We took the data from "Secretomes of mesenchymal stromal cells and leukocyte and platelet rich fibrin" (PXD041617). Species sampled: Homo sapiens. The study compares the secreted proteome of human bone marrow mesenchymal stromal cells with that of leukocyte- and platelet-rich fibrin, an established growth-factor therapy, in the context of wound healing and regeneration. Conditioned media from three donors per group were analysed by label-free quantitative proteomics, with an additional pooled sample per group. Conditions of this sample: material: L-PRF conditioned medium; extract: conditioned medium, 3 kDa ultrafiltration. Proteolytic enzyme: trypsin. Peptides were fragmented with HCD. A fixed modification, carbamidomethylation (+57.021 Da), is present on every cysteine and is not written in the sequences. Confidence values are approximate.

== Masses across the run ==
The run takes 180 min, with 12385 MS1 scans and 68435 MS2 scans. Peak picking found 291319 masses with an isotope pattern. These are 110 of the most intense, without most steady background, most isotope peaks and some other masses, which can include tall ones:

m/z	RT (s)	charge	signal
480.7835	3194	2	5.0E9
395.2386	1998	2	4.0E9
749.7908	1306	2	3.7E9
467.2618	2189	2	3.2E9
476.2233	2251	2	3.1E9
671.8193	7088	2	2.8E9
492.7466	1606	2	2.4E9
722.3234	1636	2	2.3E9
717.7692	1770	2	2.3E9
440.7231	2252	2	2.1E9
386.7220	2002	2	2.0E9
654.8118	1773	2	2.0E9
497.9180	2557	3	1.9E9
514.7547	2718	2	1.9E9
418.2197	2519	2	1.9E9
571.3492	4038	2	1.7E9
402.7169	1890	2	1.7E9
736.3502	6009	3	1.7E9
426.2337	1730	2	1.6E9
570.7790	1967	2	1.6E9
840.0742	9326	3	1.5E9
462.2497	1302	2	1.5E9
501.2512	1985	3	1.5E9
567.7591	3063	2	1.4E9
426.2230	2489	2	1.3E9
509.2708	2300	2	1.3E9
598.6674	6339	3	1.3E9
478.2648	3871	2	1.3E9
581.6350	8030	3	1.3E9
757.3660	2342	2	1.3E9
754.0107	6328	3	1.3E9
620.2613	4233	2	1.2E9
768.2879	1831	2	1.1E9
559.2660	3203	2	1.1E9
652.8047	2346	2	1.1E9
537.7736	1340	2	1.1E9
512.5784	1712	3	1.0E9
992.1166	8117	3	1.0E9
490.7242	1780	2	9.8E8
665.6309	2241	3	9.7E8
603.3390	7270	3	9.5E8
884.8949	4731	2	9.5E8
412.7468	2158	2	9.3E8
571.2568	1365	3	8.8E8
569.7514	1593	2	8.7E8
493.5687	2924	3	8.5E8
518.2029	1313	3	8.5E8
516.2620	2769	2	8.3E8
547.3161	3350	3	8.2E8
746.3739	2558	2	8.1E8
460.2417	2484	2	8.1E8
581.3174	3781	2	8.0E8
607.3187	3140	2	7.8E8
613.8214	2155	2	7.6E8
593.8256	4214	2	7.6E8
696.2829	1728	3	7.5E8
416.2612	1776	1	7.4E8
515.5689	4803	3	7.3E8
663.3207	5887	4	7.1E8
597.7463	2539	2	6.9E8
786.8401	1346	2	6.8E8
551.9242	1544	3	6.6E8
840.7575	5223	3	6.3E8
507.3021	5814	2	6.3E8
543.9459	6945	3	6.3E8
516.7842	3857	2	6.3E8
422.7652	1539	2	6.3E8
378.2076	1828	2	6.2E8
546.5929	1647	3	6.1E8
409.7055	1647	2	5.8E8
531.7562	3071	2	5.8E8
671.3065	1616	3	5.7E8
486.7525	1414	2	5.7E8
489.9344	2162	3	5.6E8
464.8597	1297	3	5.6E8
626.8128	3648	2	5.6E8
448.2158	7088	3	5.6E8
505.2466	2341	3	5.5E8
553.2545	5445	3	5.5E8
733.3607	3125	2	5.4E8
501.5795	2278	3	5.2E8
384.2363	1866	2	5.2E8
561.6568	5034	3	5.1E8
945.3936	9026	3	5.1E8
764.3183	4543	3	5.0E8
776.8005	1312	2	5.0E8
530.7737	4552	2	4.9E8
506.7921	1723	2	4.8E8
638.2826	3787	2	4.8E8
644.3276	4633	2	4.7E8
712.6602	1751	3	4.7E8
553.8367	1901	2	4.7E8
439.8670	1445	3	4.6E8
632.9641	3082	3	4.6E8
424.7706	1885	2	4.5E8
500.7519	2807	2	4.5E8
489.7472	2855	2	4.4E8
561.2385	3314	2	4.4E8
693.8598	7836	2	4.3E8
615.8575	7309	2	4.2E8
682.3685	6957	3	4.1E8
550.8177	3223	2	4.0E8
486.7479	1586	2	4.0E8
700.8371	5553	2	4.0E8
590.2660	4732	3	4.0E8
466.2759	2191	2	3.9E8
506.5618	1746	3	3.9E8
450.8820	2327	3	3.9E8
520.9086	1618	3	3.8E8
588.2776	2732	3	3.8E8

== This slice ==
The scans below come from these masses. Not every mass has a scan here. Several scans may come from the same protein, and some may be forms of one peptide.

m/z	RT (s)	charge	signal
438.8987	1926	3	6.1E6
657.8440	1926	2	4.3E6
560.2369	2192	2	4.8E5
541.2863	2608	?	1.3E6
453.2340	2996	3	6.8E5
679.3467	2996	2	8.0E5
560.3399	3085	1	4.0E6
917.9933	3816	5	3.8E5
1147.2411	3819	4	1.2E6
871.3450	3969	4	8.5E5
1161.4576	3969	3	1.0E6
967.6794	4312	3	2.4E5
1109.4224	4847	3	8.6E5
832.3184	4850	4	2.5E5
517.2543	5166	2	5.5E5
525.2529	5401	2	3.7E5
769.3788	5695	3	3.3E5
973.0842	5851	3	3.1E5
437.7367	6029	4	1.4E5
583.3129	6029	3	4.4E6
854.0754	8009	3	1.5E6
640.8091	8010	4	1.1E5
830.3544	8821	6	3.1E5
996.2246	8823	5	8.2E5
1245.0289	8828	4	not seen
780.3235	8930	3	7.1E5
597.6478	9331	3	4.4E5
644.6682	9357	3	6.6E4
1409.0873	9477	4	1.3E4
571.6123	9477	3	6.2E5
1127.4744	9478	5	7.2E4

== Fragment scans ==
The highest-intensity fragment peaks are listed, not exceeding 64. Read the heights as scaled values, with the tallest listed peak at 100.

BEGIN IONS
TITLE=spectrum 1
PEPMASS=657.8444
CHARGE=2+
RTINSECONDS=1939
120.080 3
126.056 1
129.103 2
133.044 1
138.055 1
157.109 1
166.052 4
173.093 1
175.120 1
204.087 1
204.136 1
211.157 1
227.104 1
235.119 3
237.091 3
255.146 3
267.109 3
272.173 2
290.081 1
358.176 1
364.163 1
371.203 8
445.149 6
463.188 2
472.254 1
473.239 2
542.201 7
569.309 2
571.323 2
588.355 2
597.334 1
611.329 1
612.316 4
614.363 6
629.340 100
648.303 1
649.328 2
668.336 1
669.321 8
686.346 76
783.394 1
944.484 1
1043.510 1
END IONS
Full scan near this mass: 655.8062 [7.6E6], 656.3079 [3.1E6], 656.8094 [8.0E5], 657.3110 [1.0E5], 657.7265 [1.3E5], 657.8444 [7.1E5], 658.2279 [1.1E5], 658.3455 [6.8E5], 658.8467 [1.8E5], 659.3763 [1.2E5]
Peak assignments:
y1+ +R	175.120
y2+ +P	272.173
y5+ +PPY	629.340
y8+ +TVD	944.484
b3+ +RVD	371.203
b4+ +T	472.254
b5+ +V	571.323
b6+ +D	686.346
b7+ +P	783.394
b9+ +PY	1043.510
y1-H2O+	157.109
y2-NH3+	255.146
y5-NH3+	612.316
b6-H2O+	668.336
b6-NH3+	669.321
prec-NH3++	649.328
internal PPY	358.176
Assignment: RVDTVDPPYPR
ID confidence: firm, 99%

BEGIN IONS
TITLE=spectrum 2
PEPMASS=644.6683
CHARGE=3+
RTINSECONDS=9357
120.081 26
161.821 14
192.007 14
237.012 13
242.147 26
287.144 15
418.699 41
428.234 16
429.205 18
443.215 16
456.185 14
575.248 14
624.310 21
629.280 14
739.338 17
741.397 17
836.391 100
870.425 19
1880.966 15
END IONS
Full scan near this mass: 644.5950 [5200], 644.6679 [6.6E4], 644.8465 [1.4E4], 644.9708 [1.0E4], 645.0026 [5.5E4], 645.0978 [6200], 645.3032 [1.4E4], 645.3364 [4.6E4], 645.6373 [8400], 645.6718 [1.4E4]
Peak assignments:
y5+	624.310
y6+ +D	739.338
y7+ +P	836.391
y7++	418.699
b2+ +IQ	242.147
b3+ +W	428.234
b6+ +LEA	741.397
b7+ +E	870.425
internal LEAE	443.215
internal PDGW	456.185
imm(F)	120.081
Assignment: IQWLEAEIIPDGWFSK
ID confidence: good, 90%

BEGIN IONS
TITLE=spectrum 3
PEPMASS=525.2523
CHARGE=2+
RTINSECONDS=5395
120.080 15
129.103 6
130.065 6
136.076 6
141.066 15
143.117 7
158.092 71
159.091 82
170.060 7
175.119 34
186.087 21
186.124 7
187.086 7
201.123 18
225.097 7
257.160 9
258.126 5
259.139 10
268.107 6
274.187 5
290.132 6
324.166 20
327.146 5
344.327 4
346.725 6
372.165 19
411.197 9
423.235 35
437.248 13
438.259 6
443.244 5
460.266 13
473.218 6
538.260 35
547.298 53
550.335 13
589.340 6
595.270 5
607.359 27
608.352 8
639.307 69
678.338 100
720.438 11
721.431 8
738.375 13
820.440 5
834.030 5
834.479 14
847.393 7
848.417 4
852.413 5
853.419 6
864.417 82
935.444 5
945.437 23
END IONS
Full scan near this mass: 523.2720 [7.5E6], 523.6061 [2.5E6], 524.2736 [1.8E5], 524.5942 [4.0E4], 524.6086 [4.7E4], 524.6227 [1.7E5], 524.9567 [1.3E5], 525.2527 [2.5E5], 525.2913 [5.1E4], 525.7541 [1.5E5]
Peak assignments:
y1+ +R	175.119
y2+ +V	274.187
y3+ +W	460.266
y4+ +S	547.298
y5+ +M	678.338
y6+ +W	864.417
b2+ +NA	186.087
b3+ +W	372.165
y2-NH3+	257.160
y3-NH3+	443.244
y6-NH3+	847.393
a2+	158.092
internal AW	258.126
imm(W)	159.091
Assignment: NAWMSWVR
ID confidence: firm, 99%

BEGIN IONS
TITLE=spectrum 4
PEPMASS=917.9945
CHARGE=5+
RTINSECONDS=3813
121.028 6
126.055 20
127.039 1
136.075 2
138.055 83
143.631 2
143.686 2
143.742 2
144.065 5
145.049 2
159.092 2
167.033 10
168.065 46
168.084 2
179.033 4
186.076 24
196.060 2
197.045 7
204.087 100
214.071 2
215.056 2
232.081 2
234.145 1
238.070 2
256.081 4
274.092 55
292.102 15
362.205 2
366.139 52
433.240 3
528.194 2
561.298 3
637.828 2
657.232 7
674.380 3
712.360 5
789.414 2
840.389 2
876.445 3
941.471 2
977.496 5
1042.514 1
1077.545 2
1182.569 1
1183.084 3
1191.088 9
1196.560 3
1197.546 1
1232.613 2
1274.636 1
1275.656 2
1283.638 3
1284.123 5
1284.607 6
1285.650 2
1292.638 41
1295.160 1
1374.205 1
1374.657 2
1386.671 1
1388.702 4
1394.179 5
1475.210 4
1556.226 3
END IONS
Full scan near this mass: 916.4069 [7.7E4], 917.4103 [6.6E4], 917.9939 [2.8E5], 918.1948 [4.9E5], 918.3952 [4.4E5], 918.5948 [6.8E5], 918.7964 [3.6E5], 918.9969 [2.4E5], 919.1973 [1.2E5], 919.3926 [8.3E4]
Peak assignments:
y2+ +SK	234.145
y3+ +Q	362.205
y4+ +A	433.240
y5+ +Q	561.298
y6+ +L	674.380
y7+ +D	789.414
y8+ +S	876.445
y9+ +T	977.496
y12+ +PSL	1274.636
y12++	637.828
y14+ +GG	1388.702
y18++	941.471
b14-H2O+	1386.671
HexNAc fragment oxonium	138.055
HexNAc fragment oxonium	144.065
HexNAc-2H2O oxonium	168.065
HexNAc-H2O oxonium	186.076
HexNAc oxonium	204.087
NeuAc-H2O oxonium	274.092
NeuAc oxonium	292.102
HexHexNAc oxonium	366.139
Hex2HexNAc oxonium	528.194
HexHexNAcNeuAc oxonium	657.232
Y0++	1191.088
Y1++	1292.638
Y2++	1394.179
Y3++	1475.210
Y4++	1556.226
Assignment: NN(+2204.77)ATVHEQVGGPSLTSDLQAQSK
ID confidence: good, 90%

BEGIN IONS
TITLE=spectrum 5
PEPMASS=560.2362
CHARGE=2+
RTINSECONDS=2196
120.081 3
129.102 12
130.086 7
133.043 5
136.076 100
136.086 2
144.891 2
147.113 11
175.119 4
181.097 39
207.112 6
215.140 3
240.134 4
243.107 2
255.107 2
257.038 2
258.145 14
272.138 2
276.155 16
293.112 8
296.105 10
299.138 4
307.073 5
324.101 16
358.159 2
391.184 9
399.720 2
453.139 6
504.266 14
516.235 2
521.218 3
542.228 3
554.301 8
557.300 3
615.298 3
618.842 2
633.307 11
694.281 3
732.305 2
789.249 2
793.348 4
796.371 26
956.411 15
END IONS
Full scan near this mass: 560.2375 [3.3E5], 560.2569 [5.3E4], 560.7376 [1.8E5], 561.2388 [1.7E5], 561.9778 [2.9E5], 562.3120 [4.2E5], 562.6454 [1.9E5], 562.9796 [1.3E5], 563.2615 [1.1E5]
Peak assignments:
y1+ +K	147.113
y2+ +E	276.155
y3+ +D	391.184
y4+ +L	504.266
y5+ +E	633.307
y6+ +Y	796.371
y7+ +C	956.411
b2+ +YC	324.101
y1-H2O+	129.102
y1-NH3+	130.086
y2-H2O+	258.145
y5-H2O+	615.298
a2+	296.105
internal YE	293.112
internal ELD	358.159
imm(C(cam))	133.043
imm(Y)	136.076
Assignment: YCYELDEK
ID confidence: firm, 99%

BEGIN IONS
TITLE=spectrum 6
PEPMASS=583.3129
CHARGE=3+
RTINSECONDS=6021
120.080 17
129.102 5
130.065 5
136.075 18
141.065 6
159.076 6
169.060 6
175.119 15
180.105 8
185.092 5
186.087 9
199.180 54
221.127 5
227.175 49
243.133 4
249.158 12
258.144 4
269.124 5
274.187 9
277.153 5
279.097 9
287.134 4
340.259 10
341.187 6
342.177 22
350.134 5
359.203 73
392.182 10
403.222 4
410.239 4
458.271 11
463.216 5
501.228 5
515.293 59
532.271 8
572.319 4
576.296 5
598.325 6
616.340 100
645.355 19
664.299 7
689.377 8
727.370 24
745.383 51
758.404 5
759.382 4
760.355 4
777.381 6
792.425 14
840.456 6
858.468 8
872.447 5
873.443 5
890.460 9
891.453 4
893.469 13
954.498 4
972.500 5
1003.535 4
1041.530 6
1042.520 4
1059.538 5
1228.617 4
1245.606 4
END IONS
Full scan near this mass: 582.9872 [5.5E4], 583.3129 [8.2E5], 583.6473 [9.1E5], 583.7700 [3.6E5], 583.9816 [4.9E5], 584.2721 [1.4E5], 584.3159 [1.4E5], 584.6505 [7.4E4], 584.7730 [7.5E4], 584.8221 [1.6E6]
Peak assignments:
y1+ +R	175.119
y3+ +PS	359.203
y3++	180.105
y4+ +V	458.271
y5+ +G	515.293
y6+ +T	616.340
y7+ +E	745.383
y8+ +L	858.468
y9+ +N	972.500
y10+ +S	1059.538
y12+ +DA	1245.606
b2+ +LL	227.175
b3+ +I	340.259
b8+	890.460
b9+ +L	1003.535
y3-NH3+	342.177
y4-NH3++	221.127
y6-H2O+	598.325
y7-H2O+	727.370
y8-H2O+	840.456
y9-H2O+	954.498
y10-H2O+	1041.530
y10-NH3+	1042.520
b7-H2O+	758.404
b8-H2O+	872.447
a2+	199.180
internal AS-H2O	141.065
internal AS	159.076
internal PS	185.092
internal LE	243.133
internal IY-CO	249.158
internal TGV	258.144
internal IY	277.153
internal YD	279.097
internal YDA	350.134
internal IYD	392.182
internal IYDA	463.216
imm(Y)	136.075
b8-H2O+ iso1	873.443
Assignment: LLIYDASNLETGVPSR
ID confidence: firm, 99%

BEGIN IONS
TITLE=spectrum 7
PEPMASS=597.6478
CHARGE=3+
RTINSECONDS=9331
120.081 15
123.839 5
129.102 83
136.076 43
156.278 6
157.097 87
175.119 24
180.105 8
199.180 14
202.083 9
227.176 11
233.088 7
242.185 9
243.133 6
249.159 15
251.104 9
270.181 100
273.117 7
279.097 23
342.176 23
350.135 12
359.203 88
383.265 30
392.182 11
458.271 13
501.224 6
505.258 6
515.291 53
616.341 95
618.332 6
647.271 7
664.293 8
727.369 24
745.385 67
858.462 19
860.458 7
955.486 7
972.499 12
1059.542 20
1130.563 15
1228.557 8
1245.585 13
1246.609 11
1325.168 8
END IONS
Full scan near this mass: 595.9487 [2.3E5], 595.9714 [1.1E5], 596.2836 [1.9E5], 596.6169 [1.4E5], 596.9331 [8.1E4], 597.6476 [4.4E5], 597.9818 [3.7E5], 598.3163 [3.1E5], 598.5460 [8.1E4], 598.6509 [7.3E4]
Compared with scan 6, this peptide measures about 43.00 Da heavier. Recurring here: that scan's y3++, y4+, y5+, y6+, y7+, y8+, y9+ and y10+. Shifted by that mass: that scan's b2+ to 270.181, b3+ to 383.265.
Peak assignments:
y1+ +R	175.119
y3+ +PS	359.203
y3++	180.105
y4+ +V	458.271
y5+ +G	515.291
y6+ +T	616.341
y7+ +E	745.385
y8+ +L	858.462
y9+ +N	972.499
y10+ +S	1059.542
b1+ +(+43.01)-L	157.097
b2+ +L	270.181
b3+ +I	383.265
y3-NH3+	342.176
y7-H2O+	727.369
y9-NH3+	955.486
a1+	129.102
a2+	242.185
internal LI-CO	199.180
internal SN	202.083
internal LI	227.176
internal LE	243.133
internal YD-CO	251.104
internal ASN	273.117
internal YD	279.097
internal YDA	350.135
internal IYD	392.182
imm(Y)	136.076
Assignment: (+43.01)-LLIYDASNLETGVPSR
ID confidence: good, 85%

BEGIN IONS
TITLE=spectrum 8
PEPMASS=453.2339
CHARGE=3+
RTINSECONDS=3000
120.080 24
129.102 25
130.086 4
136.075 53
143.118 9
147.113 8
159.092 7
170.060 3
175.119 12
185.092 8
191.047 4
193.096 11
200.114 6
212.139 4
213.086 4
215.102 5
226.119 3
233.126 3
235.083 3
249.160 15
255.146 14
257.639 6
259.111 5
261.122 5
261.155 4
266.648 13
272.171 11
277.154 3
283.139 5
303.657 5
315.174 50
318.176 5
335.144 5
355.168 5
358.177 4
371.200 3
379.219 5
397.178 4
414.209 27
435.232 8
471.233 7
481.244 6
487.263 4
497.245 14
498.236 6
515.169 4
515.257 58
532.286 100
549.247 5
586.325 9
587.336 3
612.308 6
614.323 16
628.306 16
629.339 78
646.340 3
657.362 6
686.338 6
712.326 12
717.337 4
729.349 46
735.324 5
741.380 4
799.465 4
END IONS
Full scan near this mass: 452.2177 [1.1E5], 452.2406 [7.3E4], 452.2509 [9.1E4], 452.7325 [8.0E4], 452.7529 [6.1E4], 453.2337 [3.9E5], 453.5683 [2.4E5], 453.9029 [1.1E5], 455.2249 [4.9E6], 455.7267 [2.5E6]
Against scan 1, the neutral mass is about 43.01 Da heavier. Shared peaks include scan 1's y1+, y2+ and y5+. Moved by the same mass: that scan's b3+ to 414.209, b4+ to 515.257, b5+ to 614.323, b6+ to 729.349.
Peak assignments:
y1+ +R	175.119
y2+ +P	272.171
y3+ +Y	435.232
y4+ +P	532.286
y4++	266.648
y5+ +P	629.339
y5++	315.174
b1+ +(+43.01)-R	200.114
b3+ +VD	414.209
b4+ +T	515.257
b5+ +V	614.323
b6+ +D	729.349
y2-NH3+	255.146
y5-NH3+	612.308
b3-NH3+	397.178
b4-H2O+	497.245
b6-NH3+	712.326
a4+	487.263
a5+	586.325
internal DP-CO	185.092
internal DP	213.086
internal VD	215.102
internal PY-CO	233.126
internal PY	261.122
internal PPY	358.177
imm(Y)	136.075
Assignment: (+43.01)-RVDTVDPPYPR
ID confidence: good, 90%

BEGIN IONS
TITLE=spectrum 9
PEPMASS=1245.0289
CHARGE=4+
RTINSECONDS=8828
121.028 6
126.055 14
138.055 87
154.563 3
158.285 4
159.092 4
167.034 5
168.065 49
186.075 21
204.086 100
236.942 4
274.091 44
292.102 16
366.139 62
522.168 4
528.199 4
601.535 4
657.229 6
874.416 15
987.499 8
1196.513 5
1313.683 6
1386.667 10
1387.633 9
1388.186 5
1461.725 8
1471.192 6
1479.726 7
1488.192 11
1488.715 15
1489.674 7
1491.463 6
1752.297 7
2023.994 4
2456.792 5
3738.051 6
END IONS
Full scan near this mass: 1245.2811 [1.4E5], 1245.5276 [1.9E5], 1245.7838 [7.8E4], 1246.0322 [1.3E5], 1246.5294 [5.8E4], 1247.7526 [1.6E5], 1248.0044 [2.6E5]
Peak assignments: nothing assigned
Assignment: no confident match

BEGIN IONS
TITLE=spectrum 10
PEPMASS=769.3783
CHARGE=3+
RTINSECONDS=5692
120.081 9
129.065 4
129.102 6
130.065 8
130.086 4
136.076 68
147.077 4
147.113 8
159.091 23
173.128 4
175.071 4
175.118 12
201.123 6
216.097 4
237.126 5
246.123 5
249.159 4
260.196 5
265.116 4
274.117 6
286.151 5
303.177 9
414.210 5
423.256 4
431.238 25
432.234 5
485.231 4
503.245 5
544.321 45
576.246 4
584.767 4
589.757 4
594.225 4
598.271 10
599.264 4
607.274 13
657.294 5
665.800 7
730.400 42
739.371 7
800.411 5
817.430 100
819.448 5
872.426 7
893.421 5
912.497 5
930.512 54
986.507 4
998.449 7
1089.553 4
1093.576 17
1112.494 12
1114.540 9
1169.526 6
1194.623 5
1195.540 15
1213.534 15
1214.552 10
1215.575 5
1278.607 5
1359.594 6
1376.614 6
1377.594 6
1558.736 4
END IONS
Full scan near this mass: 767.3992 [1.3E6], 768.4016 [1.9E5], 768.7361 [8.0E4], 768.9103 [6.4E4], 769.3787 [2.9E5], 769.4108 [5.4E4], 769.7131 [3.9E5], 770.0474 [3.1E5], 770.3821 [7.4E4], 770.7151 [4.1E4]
Peak assignments:
y1+ +R	175.118
y2+ +Q	303.177
y3+ +Q	431.238
y4+ +L	544.321
y5+ +W	730.400
y6+ +S	817.430
y7+ +L	930.512
y8+ +Y	1093.576
y9+ +T	1194.623
b2+ +SS	175.071
b5+ +QSL	503.245
b7+ +VH	739.371
b10+ +SDG	998.449
b11+ +N	1112.494
b12+ +T	1213.534
b12++	607.274
b13+ +Y	1376.614
y2-NH3+	286.151
y3-NH3+	414.210
y6-NH3+	800.411
y7-H2O+	912.497
b5-H2O+	485.231
b12-H2O+	1195.540
b12-H2O++	598.271
a2+	147.077
internal SL-CO	173.128
internal SL	201.123
internal SQ	216.097
internal SW-CO	246.123
internal TY	265.116
internal SW	274.117
imm(Y)	136.076
imm(W)	159.091
Assignment: SSQSLVHSDGNTYLSWLQQR
ID confidence: firm, 99%

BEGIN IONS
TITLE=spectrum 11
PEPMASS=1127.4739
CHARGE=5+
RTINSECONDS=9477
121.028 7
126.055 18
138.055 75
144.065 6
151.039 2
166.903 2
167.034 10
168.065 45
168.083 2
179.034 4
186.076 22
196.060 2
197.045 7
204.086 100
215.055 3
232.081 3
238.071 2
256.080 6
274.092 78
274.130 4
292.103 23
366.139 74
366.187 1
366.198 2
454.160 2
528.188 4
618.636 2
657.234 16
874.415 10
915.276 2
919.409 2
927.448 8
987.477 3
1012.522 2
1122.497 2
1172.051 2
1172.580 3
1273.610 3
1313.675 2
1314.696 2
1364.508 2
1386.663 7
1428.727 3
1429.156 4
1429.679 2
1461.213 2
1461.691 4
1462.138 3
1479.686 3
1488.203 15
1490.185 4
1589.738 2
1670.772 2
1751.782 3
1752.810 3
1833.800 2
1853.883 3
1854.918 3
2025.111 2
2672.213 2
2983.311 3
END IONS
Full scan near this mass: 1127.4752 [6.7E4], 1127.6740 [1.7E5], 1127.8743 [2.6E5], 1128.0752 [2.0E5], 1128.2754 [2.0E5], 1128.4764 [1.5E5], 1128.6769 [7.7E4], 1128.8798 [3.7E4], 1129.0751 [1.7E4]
Peak assignments:
y8+	874.415
y13+	1313.675
y14+ +D	1428.727
y18+	1853.883
y18++	927.448
y18+++	618.636
y20++ +GI	1012.522
y23++ +GFD	1172.051
b9+	919.409
HexNAc fragment oxonium	138.055
HexNAc fragment oxonium	144.065
HexNAc-2H2O oxonium	168.065
HexNAc-H2O oxonium	186.076
HexNAc oxonium	204.086
NeuAc-H2O oxonium	274.092
NeuAc oxonium	292.103
HexHexNAc oxonium	366.139
Hex2HexNAc oxonium	528.188
HexHexNAcNeuAc oxonium	657.234
Y0++	1386.663
Y1++	1488.203
Y2++	1589.738
Y3++	1670.772
Y4++	1751.782
Assignment: N(+2861.00)ISDGFDGIPDNVDAALALPAHSYSGR
ID confidence: good, 90%

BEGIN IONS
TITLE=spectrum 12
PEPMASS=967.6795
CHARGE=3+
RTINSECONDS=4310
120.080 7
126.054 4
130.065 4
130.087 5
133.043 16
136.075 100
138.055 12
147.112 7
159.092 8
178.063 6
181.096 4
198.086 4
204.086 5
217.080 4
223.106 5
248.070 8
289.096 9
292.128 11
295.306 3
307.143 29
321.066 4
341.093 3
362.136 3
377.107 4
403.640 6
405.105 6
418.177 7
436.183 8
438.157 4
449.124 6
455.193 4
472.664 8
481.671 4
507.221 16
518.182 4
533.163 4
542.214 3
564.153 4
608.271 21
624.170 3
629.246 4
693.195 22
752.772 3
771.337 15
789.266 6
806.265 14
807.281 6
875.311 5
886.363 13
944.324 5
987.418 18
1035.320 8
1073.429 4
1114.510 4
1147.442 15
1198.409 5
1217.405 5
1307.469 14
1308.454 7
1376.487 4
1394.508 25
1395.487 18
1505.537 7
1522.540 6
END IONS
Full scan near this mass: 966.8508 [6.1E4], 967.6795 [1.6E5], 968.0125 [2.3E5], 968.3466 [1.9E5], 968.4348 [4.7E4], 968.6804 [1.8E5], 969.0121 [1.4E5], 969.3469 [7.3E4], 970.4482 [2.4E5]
Peak assignments:
y1+ +K	147.112
y2+ +C	307.143
y3+ +E	436.183
y4+ +A	507.221
y5+ +T	608.271
y6+ +Y	771.337
y7+ +D	886.363
y8+ +T	987.418
y9+ +C	1147.442
y10+ +C	1307.469
y11+ +S	1394.508
y12+ +Q	1522.540
b2+ +CQ	289.096
b3+ +C	449.124
b4+ +D	564.153
b5+ +E	693.195
b6+ +L	806.265
y1-NH3+	130.087
y3-H2O+	418.177
y11-H2O+	1376.487
y12-NH3+	1505.537
y12-H2O++	752.772
b6-NH3+	789.266
b8-H2O+	1035.320
b9-H2O+	1198.409
a1+	133.043
internal TD	217.080
internal CS	248.070
internal YQ	292.128
internal CC	321.066
internal CDE	405.105
internal YYQ	455.193
internal QCDE	533.163
imm(Y)	136.075
Assignment: CQCDELCSYYQSCCTDYTAECK
ID confidence: firm, 99%

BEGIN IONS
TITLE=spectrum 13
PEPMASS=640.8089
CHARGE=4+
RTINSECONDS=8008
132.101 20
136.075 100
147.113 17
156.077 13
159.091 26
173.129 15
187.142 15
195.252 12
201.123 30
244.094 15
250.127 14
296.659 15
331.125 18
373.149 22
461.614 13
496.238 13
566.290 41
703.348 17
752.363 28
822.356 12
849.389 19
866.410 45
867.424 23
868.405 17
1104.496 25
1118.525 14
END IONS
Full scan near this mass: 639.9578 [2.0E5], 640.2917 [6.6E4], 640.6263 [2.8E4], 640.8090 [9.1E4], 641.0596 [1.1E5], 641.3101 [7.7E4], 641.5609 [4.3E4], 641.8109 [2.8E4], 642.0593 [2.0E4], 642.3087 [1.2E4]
Peak assignments:
y1+ +K	147.113
y4+ +YQQ	566.290
y5+ +W	752.363
y6+ +N	866.410
b2+ +VT	201.123
b6+	703.348
b10+	1104.496
y6-NH3+	849.389
a2+	173.129
internal QD	244.094
internal SQD	331.125
imm(Y)	136.075
imm(W)	159.091
Assignment: VTITCQASQDISNYLNWYQQK
ID confidence: good, 90%

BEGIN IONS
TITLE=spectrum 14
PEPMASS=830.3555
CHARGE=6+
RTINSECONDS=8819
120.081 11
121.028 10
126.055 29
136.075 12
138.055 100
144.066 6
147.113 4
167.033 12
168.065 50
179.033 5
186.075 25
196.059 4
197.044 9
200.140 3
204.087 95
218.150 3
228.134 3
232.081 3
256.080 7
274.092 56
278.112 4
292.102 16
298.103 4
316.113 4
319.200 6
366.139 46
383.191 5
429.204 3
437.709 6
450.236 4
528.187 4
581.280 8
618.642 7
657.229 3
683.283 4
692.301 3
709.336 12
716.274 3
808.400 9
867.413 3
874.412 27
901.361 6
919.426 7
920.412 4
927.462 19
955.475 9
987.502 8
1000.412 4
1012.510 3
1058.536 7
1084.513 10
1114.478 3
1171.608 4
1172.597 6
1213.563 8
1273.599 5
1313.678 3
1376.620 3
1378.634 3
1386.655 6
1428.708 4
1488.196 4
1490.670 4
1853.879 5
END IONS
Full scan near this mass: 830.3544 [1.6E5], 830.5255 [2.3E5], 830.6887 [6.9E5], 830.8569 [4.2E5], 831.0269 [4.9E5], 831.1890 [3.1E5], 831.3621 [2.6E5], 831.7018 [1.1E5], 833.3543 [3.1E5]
Peak assignments:
y8+	874.412
y8++	437.709
y9+ +L	987.502
y10+ +A	1058.536
y11+ +L	1171.608
y13+ +AA	1313.678
y14+ +D	1428.708
y18+	1853.879
y18++	927.462
y18+++	618.642
y20++ +GI	1012.510
b2+ +NI	228.134
b9+	919.426
y8-NH3++	429.204
b11-NH3+	1114.478
a2+	200.140
HexNAc fragment oxonium	138.055
HexNAc fragment oxonium	144.066
HexNAc-2H2O oxonium	168.065
HexNAc-H2O oxonium	186.075
HexNAc oxonium	204.087
NeuAc-H2O oxonium	274.092
NeuAc oxonium	292.102
HexHexNAc oxonium	366.139
Hex2HexNAc oxonium	528.187
HexHexNAcNeuAc oxonium	657.229
Y0++	1386.655
Y1++	1488.196
internal DGIP	383.191
imm(F)	120.081
imm(Y)	136.075
Assignment: N(+2204.77)ISDGFDGIPDNVDAALALPAHSYSGR
ID confidence: good, 90%

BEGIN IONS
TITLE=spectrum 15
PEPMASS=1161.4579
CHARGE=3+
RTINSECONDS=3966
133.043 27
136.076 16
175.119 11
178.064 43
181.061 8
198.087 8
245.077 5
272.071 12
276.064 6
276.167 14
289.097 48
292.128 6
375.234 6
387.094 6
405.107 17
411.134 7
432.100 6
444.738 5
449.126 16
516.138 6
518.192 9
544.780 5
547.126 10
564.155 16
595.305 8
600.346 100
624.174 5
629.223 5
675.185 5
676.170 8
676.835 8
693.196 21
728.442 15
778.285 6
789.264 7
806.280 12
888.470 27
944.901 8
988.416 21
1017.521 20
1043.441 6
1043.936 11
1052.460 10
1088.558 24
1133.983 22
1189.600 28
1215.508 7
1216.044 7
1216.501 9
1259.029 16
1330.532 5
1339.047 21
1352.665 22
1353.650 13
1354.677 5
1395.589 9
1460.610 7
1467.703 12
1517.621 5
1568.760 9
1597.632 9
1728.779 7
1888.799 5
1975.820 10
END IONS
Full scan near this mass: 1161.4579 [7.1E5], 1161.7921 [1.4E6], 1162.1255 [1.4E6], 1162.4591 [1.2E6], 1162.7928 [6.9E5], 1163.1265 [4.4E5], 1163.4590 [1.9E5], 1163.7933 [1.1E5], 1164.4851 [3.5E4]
Compared with scan 12, the neutral mass is about 581.34 Da heavier. Recurring here: scan 12's b2+, b3+, b4+, b5+ and b6+. Moved by the same mass: scan 12's y1+ to 728.442 (y6+ here), y2+ to 888.470 (y7+ here), y3+ to 1017.521 (y8+ here), y4+ to 1088.558 (y9+ here), y5+ to 1189.600 (y10+ here).
Peak assignments:
y1+ +R	175.119
y2+ +T	276.167
y3+ +V	375.234
y5+ +PQ	600.346
y6+ +K	728.442
y7+ +C	888.470
y7++	444.738
y8+ +E	1017.521
y9+ +A	1088.558
y9++	544.780
y10+ +T	1189.600
y10++	595.305
y11+ +Y	1352.665
y11++	676.835
y12+ +D	1467.703
y14+ +CT	1728.779
y15+ +C	1888.799
y15++	944.901
y16+ +S	1975.820
y16++	988.416
y17++ +Q	1052.460
y18++ +Y	1133.983
y19++ +Y	1215.508
y20++ +S	1259.029
y21++ +C	1339.047
y22++ +L	1395.589
y24++ +DE	1517.621
y25++ +C	1597.632
b2+ +CQ	289.097
b3+ +C	449.126
b4+ +D	564.155
b5+ +E	693.196
b6+ +L	806.280
y17-H2O++	1043.441
y17-NH3++	1043.936
y21-NH3++	1330.532
b2-NH3+	272.071
b3-NH3+	432.100
b4-NH3+	547.126
b5-H2O+	675.185
b5-NH3+	676.170
b6-NH3+	789.264
a1+	133.043
a6+	778.285
internal DE	245.077
internal CD	276.064
internal YQ	292.128
internal CDE-H2O	387.094
internal CDE	405.107
internal CSY	411.134
internal CDEL	518.192
imm(Y)	136.076
Assignment: CQCDELCSYYQSCCTDYTAECKPQVTR
ID confidence: firm, 99%

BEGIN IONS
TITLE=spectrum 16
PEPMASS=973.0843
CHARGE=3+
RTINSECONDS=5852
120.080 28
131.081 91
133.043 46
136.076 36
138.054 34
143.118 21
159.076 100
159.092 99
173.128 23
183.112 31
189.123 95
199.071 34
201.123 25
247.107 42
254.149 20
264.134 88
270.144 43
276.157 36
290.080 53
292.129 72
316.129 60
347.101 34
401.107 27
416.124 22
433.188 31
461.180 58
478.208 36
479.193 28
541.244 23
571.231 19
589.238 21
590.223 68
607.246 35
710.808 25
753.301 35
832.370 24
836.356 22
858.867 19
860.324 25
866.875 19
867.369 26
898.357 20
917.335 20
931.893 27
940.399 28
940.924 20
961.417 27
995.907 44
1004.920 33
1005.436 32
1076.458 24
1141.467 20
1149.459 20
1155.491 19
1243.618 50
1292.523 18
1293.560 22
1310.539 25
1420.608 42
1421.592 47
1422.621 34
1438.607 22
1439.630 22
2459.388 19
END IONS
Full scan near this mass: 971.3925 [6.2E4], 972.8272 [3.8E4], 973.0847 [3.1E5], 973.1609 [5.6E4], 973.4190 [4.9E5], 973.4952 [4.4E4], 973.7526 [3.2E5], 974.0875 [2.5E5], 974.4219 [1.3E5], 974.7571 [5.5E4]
Peak assignments:
y2+ +AV	189.123
y3+ +S	276.157
b2+ +QY	292.129
b3+ +W	478.208
b4+ +E	607.246
b6+ +YQ	898.357
b9+ +FQH	1310.539
b10+ +Q	1438.607
b14++	940.399
b15++ +E	1004.920
b17++ +CE	1149.459
b3-NH3+	461.180
b4-H2O+	589.238
b4-NH3+	590.223
b5-NH3+	753.301
b8-H2O+	1155.491
b9-H2O+	1292.523
b10-H2O+	1420.608
b10-NH3+	1421.592
b10-H2O++	710.808
b13-H2O++	866.875
b13-NH3++	867.369
b14-NH3++	931.893
b15-H2O++	995.907
a2+	264.134
internal SA-CO	131.081
internal SA	159.076
internal SL-CO	173.128
internal SL-H2O	183.112
internal SL	201.123
internal EC	290.080
internal WE	316.129
internal CEG	347.101
internal YWE	479.193
internal QFQH	541.244
internal PSQEE	571.231
imm(F)	120.080
imm(C(cam))	133.043
imm(Y)	136.076
imm(W)	159.092
Assignment: QYWEYQFQHQPSQEECEGSSLSAV
ID confidence: good, 90%

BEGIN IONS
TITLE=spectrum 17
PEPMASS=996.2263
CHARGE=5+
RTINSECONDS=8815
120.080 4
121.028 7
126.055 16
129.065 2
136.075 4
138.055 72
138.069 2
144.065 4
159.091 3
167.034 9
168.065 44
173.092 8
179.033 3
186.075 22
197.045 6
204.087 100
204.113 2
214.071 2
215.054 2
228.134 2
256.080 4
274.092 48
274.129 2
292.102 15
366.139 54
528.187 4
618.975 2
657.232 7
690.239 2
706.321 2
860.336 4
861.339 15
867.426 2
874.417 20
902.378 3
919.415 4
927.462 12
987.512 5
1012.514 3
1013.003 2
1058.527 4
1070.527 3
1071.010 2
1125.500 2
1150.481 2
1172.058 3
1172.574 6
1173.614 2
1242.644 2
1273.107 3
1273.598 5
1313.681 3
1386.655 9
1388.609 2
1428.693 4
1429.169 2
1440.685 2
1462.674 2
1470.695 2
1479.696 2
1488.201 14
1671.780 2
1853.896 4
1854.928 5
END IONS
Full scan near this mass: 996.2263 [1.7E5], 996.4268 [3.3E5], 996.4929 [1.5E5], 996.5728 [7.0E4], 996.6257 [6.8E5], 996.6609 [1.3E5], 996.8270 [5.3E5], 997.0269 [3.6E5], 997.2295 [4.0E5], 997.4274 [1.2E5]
Peak assignments:
y6+	706.321
y8+ +PA	874.417
y9+ +L	987.512
y10+ +A	1058.527
y12+ +AL	1242.644
y13+ +A	1313.681
y18+	1853.896
y18++	927.462
y20++ +GI	1012.514
y23++ +GFD	1172.058
y25++ +SD	1273.107
b2+ +NI	228.134
b9+	919.415
b9-NH3+	902.378
HexNAc fragment oxonium	138.055
HexNAc fragment oxonium	144.065
HexNAc-2H2O oxonium	168.065
HexNAc-H2O oxonium	186.075
HexNAc oxonium	204.087
NeuAc-H2O oxonium	274.092
NeuAc oxonium	292.102
HexHexNAc oxonium	366.139
Hex2HexNAc oxonium	528.187
HexHexNAcNeuAc oxonium	657.232
Y0++	1386.655
Y1++	1488.201
imm(F)	120.080
imm(Y)	136.075
y25++ iso1	1273.598
Assignment: N(+2204.77)ISDGFDGIPDNVDAALALPAHSYSGR
ID confidence: good, 90%

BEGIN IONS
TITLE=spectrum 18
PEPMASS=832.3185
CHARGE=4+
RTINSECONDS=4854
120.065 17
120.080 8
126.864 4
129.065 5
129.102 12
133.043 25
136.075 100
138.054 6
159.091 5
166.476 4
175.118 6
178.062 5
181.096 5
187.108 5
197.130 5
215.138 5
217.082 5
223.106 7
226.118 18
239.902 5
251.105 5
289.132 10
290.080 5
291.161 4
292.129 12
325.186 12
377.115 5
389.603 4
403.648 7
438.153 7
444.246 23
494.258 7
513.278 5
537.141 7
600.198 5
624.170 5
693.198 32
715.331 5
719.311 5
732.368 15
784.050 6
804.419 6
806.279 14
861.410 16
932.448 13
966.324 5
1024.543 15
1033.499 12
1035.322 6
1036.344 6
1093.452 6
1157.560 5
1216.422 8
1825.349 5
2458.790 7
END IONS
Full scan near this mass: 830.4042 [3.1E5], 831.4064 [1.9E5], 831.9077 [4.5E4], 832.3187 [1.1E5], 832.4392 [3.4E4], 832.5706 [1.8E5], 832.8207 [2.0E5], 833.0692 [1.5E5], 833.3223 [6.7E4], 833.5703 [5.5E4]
Against scan 15, this peptide measures about 156.11 Da lighter. The peaks in common include that scan's b5+ and b6+. Shifted by that mass: scan 15's y5+ to 444.246 (y4+ here), y7+ to 732.368 (y6+ here), y8+ to 861.410 (y7+ here), y9+ to 932.448 (y8+ here), y10+ to 1033.499 (y9+ here).
Peak assignments:
y1+ +T	120.065
y4+ +PQV	444.246
y6+ +CK	732.368
y7+ +E	861.410
y8+ +A	932.448
y9+ +T	1033.499
b5+	693.198
b6+ +L	806.279
b7+ +C	966.324
b9+ +SY	1216.422
y6-NH3+	715.331
b8-H2O+	1035.322
a1+	133.043
internal TD	217.082
internal SY-CO	223.106
internal PQ	226.118
internal SY	251.105
internal CK	289.132
internal EC	290.080
internal YQ	292.129
internal PQV	325.186
internal CTD	377.115
internal CCTD	537.141
imm(Y)	136.075
Assignment: CQCDELCSYYQSCCTDYTAECKPQVT
ID confidence: good, 90%

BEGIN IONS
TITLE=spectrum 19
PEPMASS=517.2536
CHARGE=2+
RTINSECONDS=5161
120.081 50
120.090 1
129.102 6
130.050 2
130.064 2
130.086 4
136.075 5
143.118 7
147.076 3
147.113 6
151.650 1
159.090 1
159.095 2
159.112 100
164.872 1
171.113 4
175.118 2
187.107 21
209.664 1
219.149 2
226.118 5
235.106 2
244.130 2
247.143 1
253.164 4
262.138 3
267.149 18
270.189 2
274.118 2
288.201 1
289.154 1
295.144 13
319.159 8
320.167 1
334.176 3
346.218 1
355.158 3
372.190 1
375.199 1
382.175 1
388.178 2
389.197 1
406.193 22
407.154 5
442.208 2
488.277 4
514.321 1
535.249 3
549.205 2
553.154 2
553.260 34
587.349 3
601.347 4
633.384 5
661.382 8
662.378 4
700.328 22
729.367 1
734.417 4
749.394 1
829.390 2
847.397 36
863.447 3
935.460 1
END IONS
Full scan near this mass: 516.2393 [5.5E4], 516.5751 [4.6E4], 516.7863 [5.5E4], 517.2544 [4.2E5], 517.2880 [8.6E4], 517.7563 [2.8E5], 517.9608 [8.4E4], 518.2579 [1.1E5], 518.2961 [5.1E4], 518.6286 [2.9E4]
Peak assignments:
y1+ +K	147.113
y2+ +D	262.138
y3+ +G	319.159
y4+ +S	406.193
y5+ +F	553.260
y6+ +F	700.328
y7+ +F	847.397
b2+ +SV	187.107
b3+ +F	334.176
y1-H2O+	129.102
y1-NH3+	130.086
y2-H2O+	244.130
y4-H2O+	388.178
y5-H2O+	535.249
y7-H2O+	829.390
a2+	159.112
internal VF-CO	219.149
internal FS	235.106
internal VF	247.143
internal FF-CO	267.149
internal FF	295.144
internal FFS	382.175
internal FSGD	407.154
imm(F)	120.081
Assignment: SVFFFSGDK
ID confidence: firm, 99%

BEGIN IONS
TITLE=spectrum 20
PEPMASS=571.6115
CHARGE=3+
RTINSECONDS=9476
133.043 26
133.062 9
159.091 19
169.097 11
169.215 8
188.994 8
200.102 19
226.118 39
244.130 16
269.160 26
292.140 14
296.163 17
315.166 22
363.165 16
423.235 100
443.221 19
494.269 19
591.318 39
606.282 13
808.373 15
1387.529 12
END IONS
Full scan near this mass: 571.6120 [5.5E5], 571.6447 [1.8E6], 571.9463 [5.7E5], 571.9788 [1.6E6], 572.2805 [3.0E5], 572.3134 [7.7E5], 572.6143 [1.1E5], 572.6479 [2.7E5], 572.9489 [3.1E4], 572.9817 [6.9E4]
Peak assignments:
y2+ +HL	269.160
y4+ +PG	423.235
y5+ +A	494.269
y6+ +P	591.318
y6++	296.163
y8+ +GC	808.373
b2+ +(+43.01)-SI	244.130
b3+ +A	315.166
b4+ +Q	443.221
b5+ +Y	606.282
b2-H2O+	226.118
internal PA	169.097
internal AQ	200.102
internal PGH	292.140
internal AQY	363.165
imm(C(cam))	133.043
imm(W)	159.091
Assignment: (+43.01)-SIAQYWLGCPAPGHL
ID confidence: good, 90%

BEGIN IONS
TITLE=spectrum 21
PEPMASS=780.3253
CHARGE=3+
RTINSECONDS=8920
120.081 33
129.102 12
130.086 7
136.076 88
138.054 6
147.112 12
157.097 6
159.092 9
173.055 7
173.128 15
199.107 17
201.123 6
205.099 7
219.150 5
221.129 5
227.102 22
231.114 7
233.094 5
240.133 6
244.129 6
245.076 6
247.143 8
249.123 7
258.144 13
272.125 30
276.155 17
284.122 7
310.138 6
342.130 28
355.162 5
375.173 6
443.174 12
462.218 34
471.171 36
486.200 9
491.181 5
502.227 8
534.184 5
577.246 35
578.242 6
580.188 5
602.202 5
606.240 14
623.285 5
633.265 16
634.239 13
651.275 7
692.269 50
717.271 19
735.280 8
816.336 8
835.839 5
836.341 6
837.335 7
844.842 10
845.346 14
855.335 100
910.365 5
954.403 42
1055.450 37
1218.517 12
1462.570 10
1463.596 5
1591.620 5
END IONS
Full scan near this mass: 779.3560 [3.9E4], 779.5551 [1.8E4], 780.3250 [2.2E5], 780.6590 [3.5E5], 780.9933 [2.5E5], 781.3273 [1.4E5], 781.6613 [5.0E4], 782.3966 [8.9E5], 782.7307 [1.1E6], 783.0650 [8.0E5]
Peak assignments:
y1+ +K	147.112
y2+ +E	276.155
y4+ +GE	462.218
y5+ +D	577.246
y6+ +D	692.269
y7+ +Y	855.335
y8+ +V	954.403
y9+ +T	1055.450
y10+ +Y	1218.517
y12+ +DE	1462.570
y13+ +E	1591.620
y14++ +P	844.842
y15++ +M	910.365
b2+ +GD	173.055
b3+ +V	272.125
b6+ +FTM	651.275
y1-H2O+	129.102
y1-NH3+	130.086
y2-H2O+	258.144
y7-H2O+	837.335
y14-H2O++	835.839
b5-H2O+	502.227
b6-H2O+	633.265
a3+	244.129
a6+	623.285
internal TV-CO	173.128
internal PE-CO	199.107
internal TV	201.123
internal TM-CO	205.099
internal VF-CO	219.150
internal FT-CO	221.129
internal PE	227.102
internal FT-H2O	231.114
internal TM	233.094
internal ED	245.076
internal VF	247.143
internal FT	249.123
internal PED	342.130
internal PEDE	471.171
internal PEDEYT	735.280
imm(F)	120.081
imm(Y)	136.076
y14-H2O++ iso1	836.341
y14++ iso1	845.346
Assignment: GDVFTMPEDEYTVYDDGEEK
ID confidence: firm, 99%

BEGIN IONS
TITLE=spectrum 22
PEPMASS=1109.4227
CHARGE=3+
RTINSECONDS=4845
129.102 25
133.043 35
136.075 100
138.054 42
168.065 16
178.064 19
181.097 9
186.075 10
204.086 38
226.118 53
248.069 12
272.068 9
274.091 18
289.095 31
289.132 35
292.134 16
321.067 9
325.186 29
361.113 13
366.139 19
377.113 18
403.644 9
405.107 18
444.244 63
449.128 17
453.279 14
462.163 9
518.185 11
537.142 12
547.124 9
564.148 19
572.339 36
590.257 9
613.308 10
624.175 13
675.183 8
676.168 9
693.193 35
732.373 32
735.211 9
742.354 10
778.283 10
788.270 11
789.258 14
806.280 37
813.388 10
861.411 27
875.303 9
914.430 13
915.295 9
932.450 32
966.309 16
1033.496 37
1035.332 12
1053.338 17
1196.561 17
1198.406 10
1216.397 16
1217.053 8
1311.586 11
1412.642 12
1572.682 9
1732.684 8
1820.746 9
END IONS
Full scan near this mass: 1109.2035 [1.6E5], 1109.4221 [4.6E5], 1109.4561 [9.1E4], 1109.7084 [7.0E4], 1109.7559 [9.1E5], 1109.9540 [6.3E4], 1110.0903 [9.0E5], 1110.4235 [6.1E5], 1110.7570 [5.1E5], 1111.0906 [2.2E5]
The same neutral mass as scan 18, in a different charge state and at about the same time. The peaks in common include scan 18's b6+, b7+, b9+, y4+, y6+, y7+, y8+ and y9+.
Peak assignments:
y4+	444.244
y5+ +K	572.339
y6+ +C	732.373
y7+ +E	861.411
y8+ +A	932.450
y9+ +T	1033.496
y10+ +Y	1196.561
y11+ +D	1311.586
y12+ +T	1412.642
y13+ +C	1572.682
y14+ +C	1732.684
b2+ +CQ	289.095
b3+ +C	449.128
b4+ +D	564.148
b5+ +E	693.193
b6+ +L	806.280
b7+ +C	966.309
b8+ +S	1053.338
b9+ +Y	1216.397
y8-H2O+	914.430
b2-NH3+	272.068
b4-NH3+	547.124
b5-H2O+	675.183
b5-NH3+	676.168
b6-H2O+	788.270
b6-NH3+	789.258
b8-H2O+	1035.332
b9-H2O+	1198.406
a1+	133.043
a6+	778.283
internal PQ	226.118
internal CS	248.069
internal CK	289.132
internal CC	321.067
internal PQV	325.186
internal CTD	377.113
internal CDE	405.107
internal KPQV	453.279
internal TAEC	462.163
internal CCTD	537.142
imm(Y)	136.075
Assignment: CQCDELCSYYQSCCTDYTAECKPQVT
ID confidence: firm, 99%

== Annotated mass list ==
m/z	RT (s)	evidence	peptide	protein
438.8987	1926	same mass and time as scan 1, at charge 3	RVDTVDPPYPR	VTN
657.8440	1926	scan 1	RVDTVDPPYPR	VTN
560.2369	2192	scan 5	YCYELDEK	VTN
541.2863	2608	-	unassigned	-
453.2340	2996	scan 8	(+43.01)-RVDTVDPPYPR	VTN
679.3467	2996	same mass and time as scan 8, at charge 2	(+43.01)-RVDTVDPPYPR	VTN
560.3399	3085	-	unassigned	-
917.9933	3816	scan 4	NN(+2204.77)ATVHEQVGGPSLTSDLQAQSK	VTN
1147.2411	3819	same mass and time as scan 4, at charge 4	NN(+2204.77)ATVHEQVGGPSLTSDLQAQSK	VTN
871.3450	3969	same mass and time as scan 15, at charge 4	CQCDELCSYYQSCCTDYTAECKPQVTR	VTN
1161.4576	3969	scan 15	CQCDELCSYYQSCCTDYTAECKPQVTR	VTN
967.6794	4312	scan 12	CQCDELCSYYQSCCTDYTAECK	VTN
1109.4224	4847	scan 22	CQCDELCSYYQSCCTDYTAECKPQVT	VTN
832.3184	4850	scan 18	CQCDELCSYYQSCCTDYTAECKPQVT	VTN
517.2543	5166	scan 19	SVFFFSGDK	VTN
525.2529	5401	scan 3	NAWMSWVR	IGHV3-15
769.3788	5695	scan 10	SSQSLVHSDGNTYLSWLQQR	IGKV2D-24 (or a close relative)
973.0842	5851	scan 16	QYWEYQFQHQPSQEECEGSSLSAV	VTN
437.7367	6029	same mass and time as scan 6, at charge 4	LLIYDASNLETGVPSR	IGKV1-33
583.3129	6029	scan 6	LLIYDASNLETGVPSR	IGKV1-33
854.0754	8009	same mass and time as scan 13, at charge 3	VTITCQASQDISNYLNWYQQK	IGKV1-33
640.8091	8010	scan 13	VTITCQASQDISNYLNWYQQK	IGKV1-33
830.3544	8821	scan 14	N(+2204.77)ISDGFDGIPDNVDAALALPAHSYSGR	VTN
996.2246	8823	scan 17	N(+2204.77)ISDGFDGIPDNVDAALALPAHSYSGR	VTN
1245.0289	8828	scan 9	unassigned	-
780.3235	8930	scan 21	GDVFTMPEDEYTVYDDGEEK	VTN
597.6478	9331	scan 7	(+43.01)-LLIYDASNLETGVPSR	IGKV1-33
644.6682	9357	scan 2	IQWLEAEIIPDGWFSK	FSTL1
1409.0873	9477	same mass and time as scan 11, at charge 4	N(+2861.00)ISDGFDGIPDNVDAALALPAHSYSGR	VTN
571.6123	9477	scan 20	(+43.01)-SIAQYWLGCPAPGHL	VTN
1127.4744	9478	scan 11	N(+2861.00)ISDGFDGIPDNVDAALALPAHSYSGR	VTN

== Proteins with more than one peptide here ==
- Scans 1, 4, 5, 8, 11, 12, 14, 15, 16, 17, 18, 19, 20, 21 and 22: 11 peptides of Vitronectin (VTN, P04004). These scans cover residues 38-107, 179-186, 242-268, 278-301, 435-443 and 453-478 of its 478 residues.
- Scans 6, 7 and 13: 2 peptides of Immunoglobulin kappa variable 1-33 (IGKV1-33, P01594). These scans cover residues 41-61 and 68-83 of its 117 residues.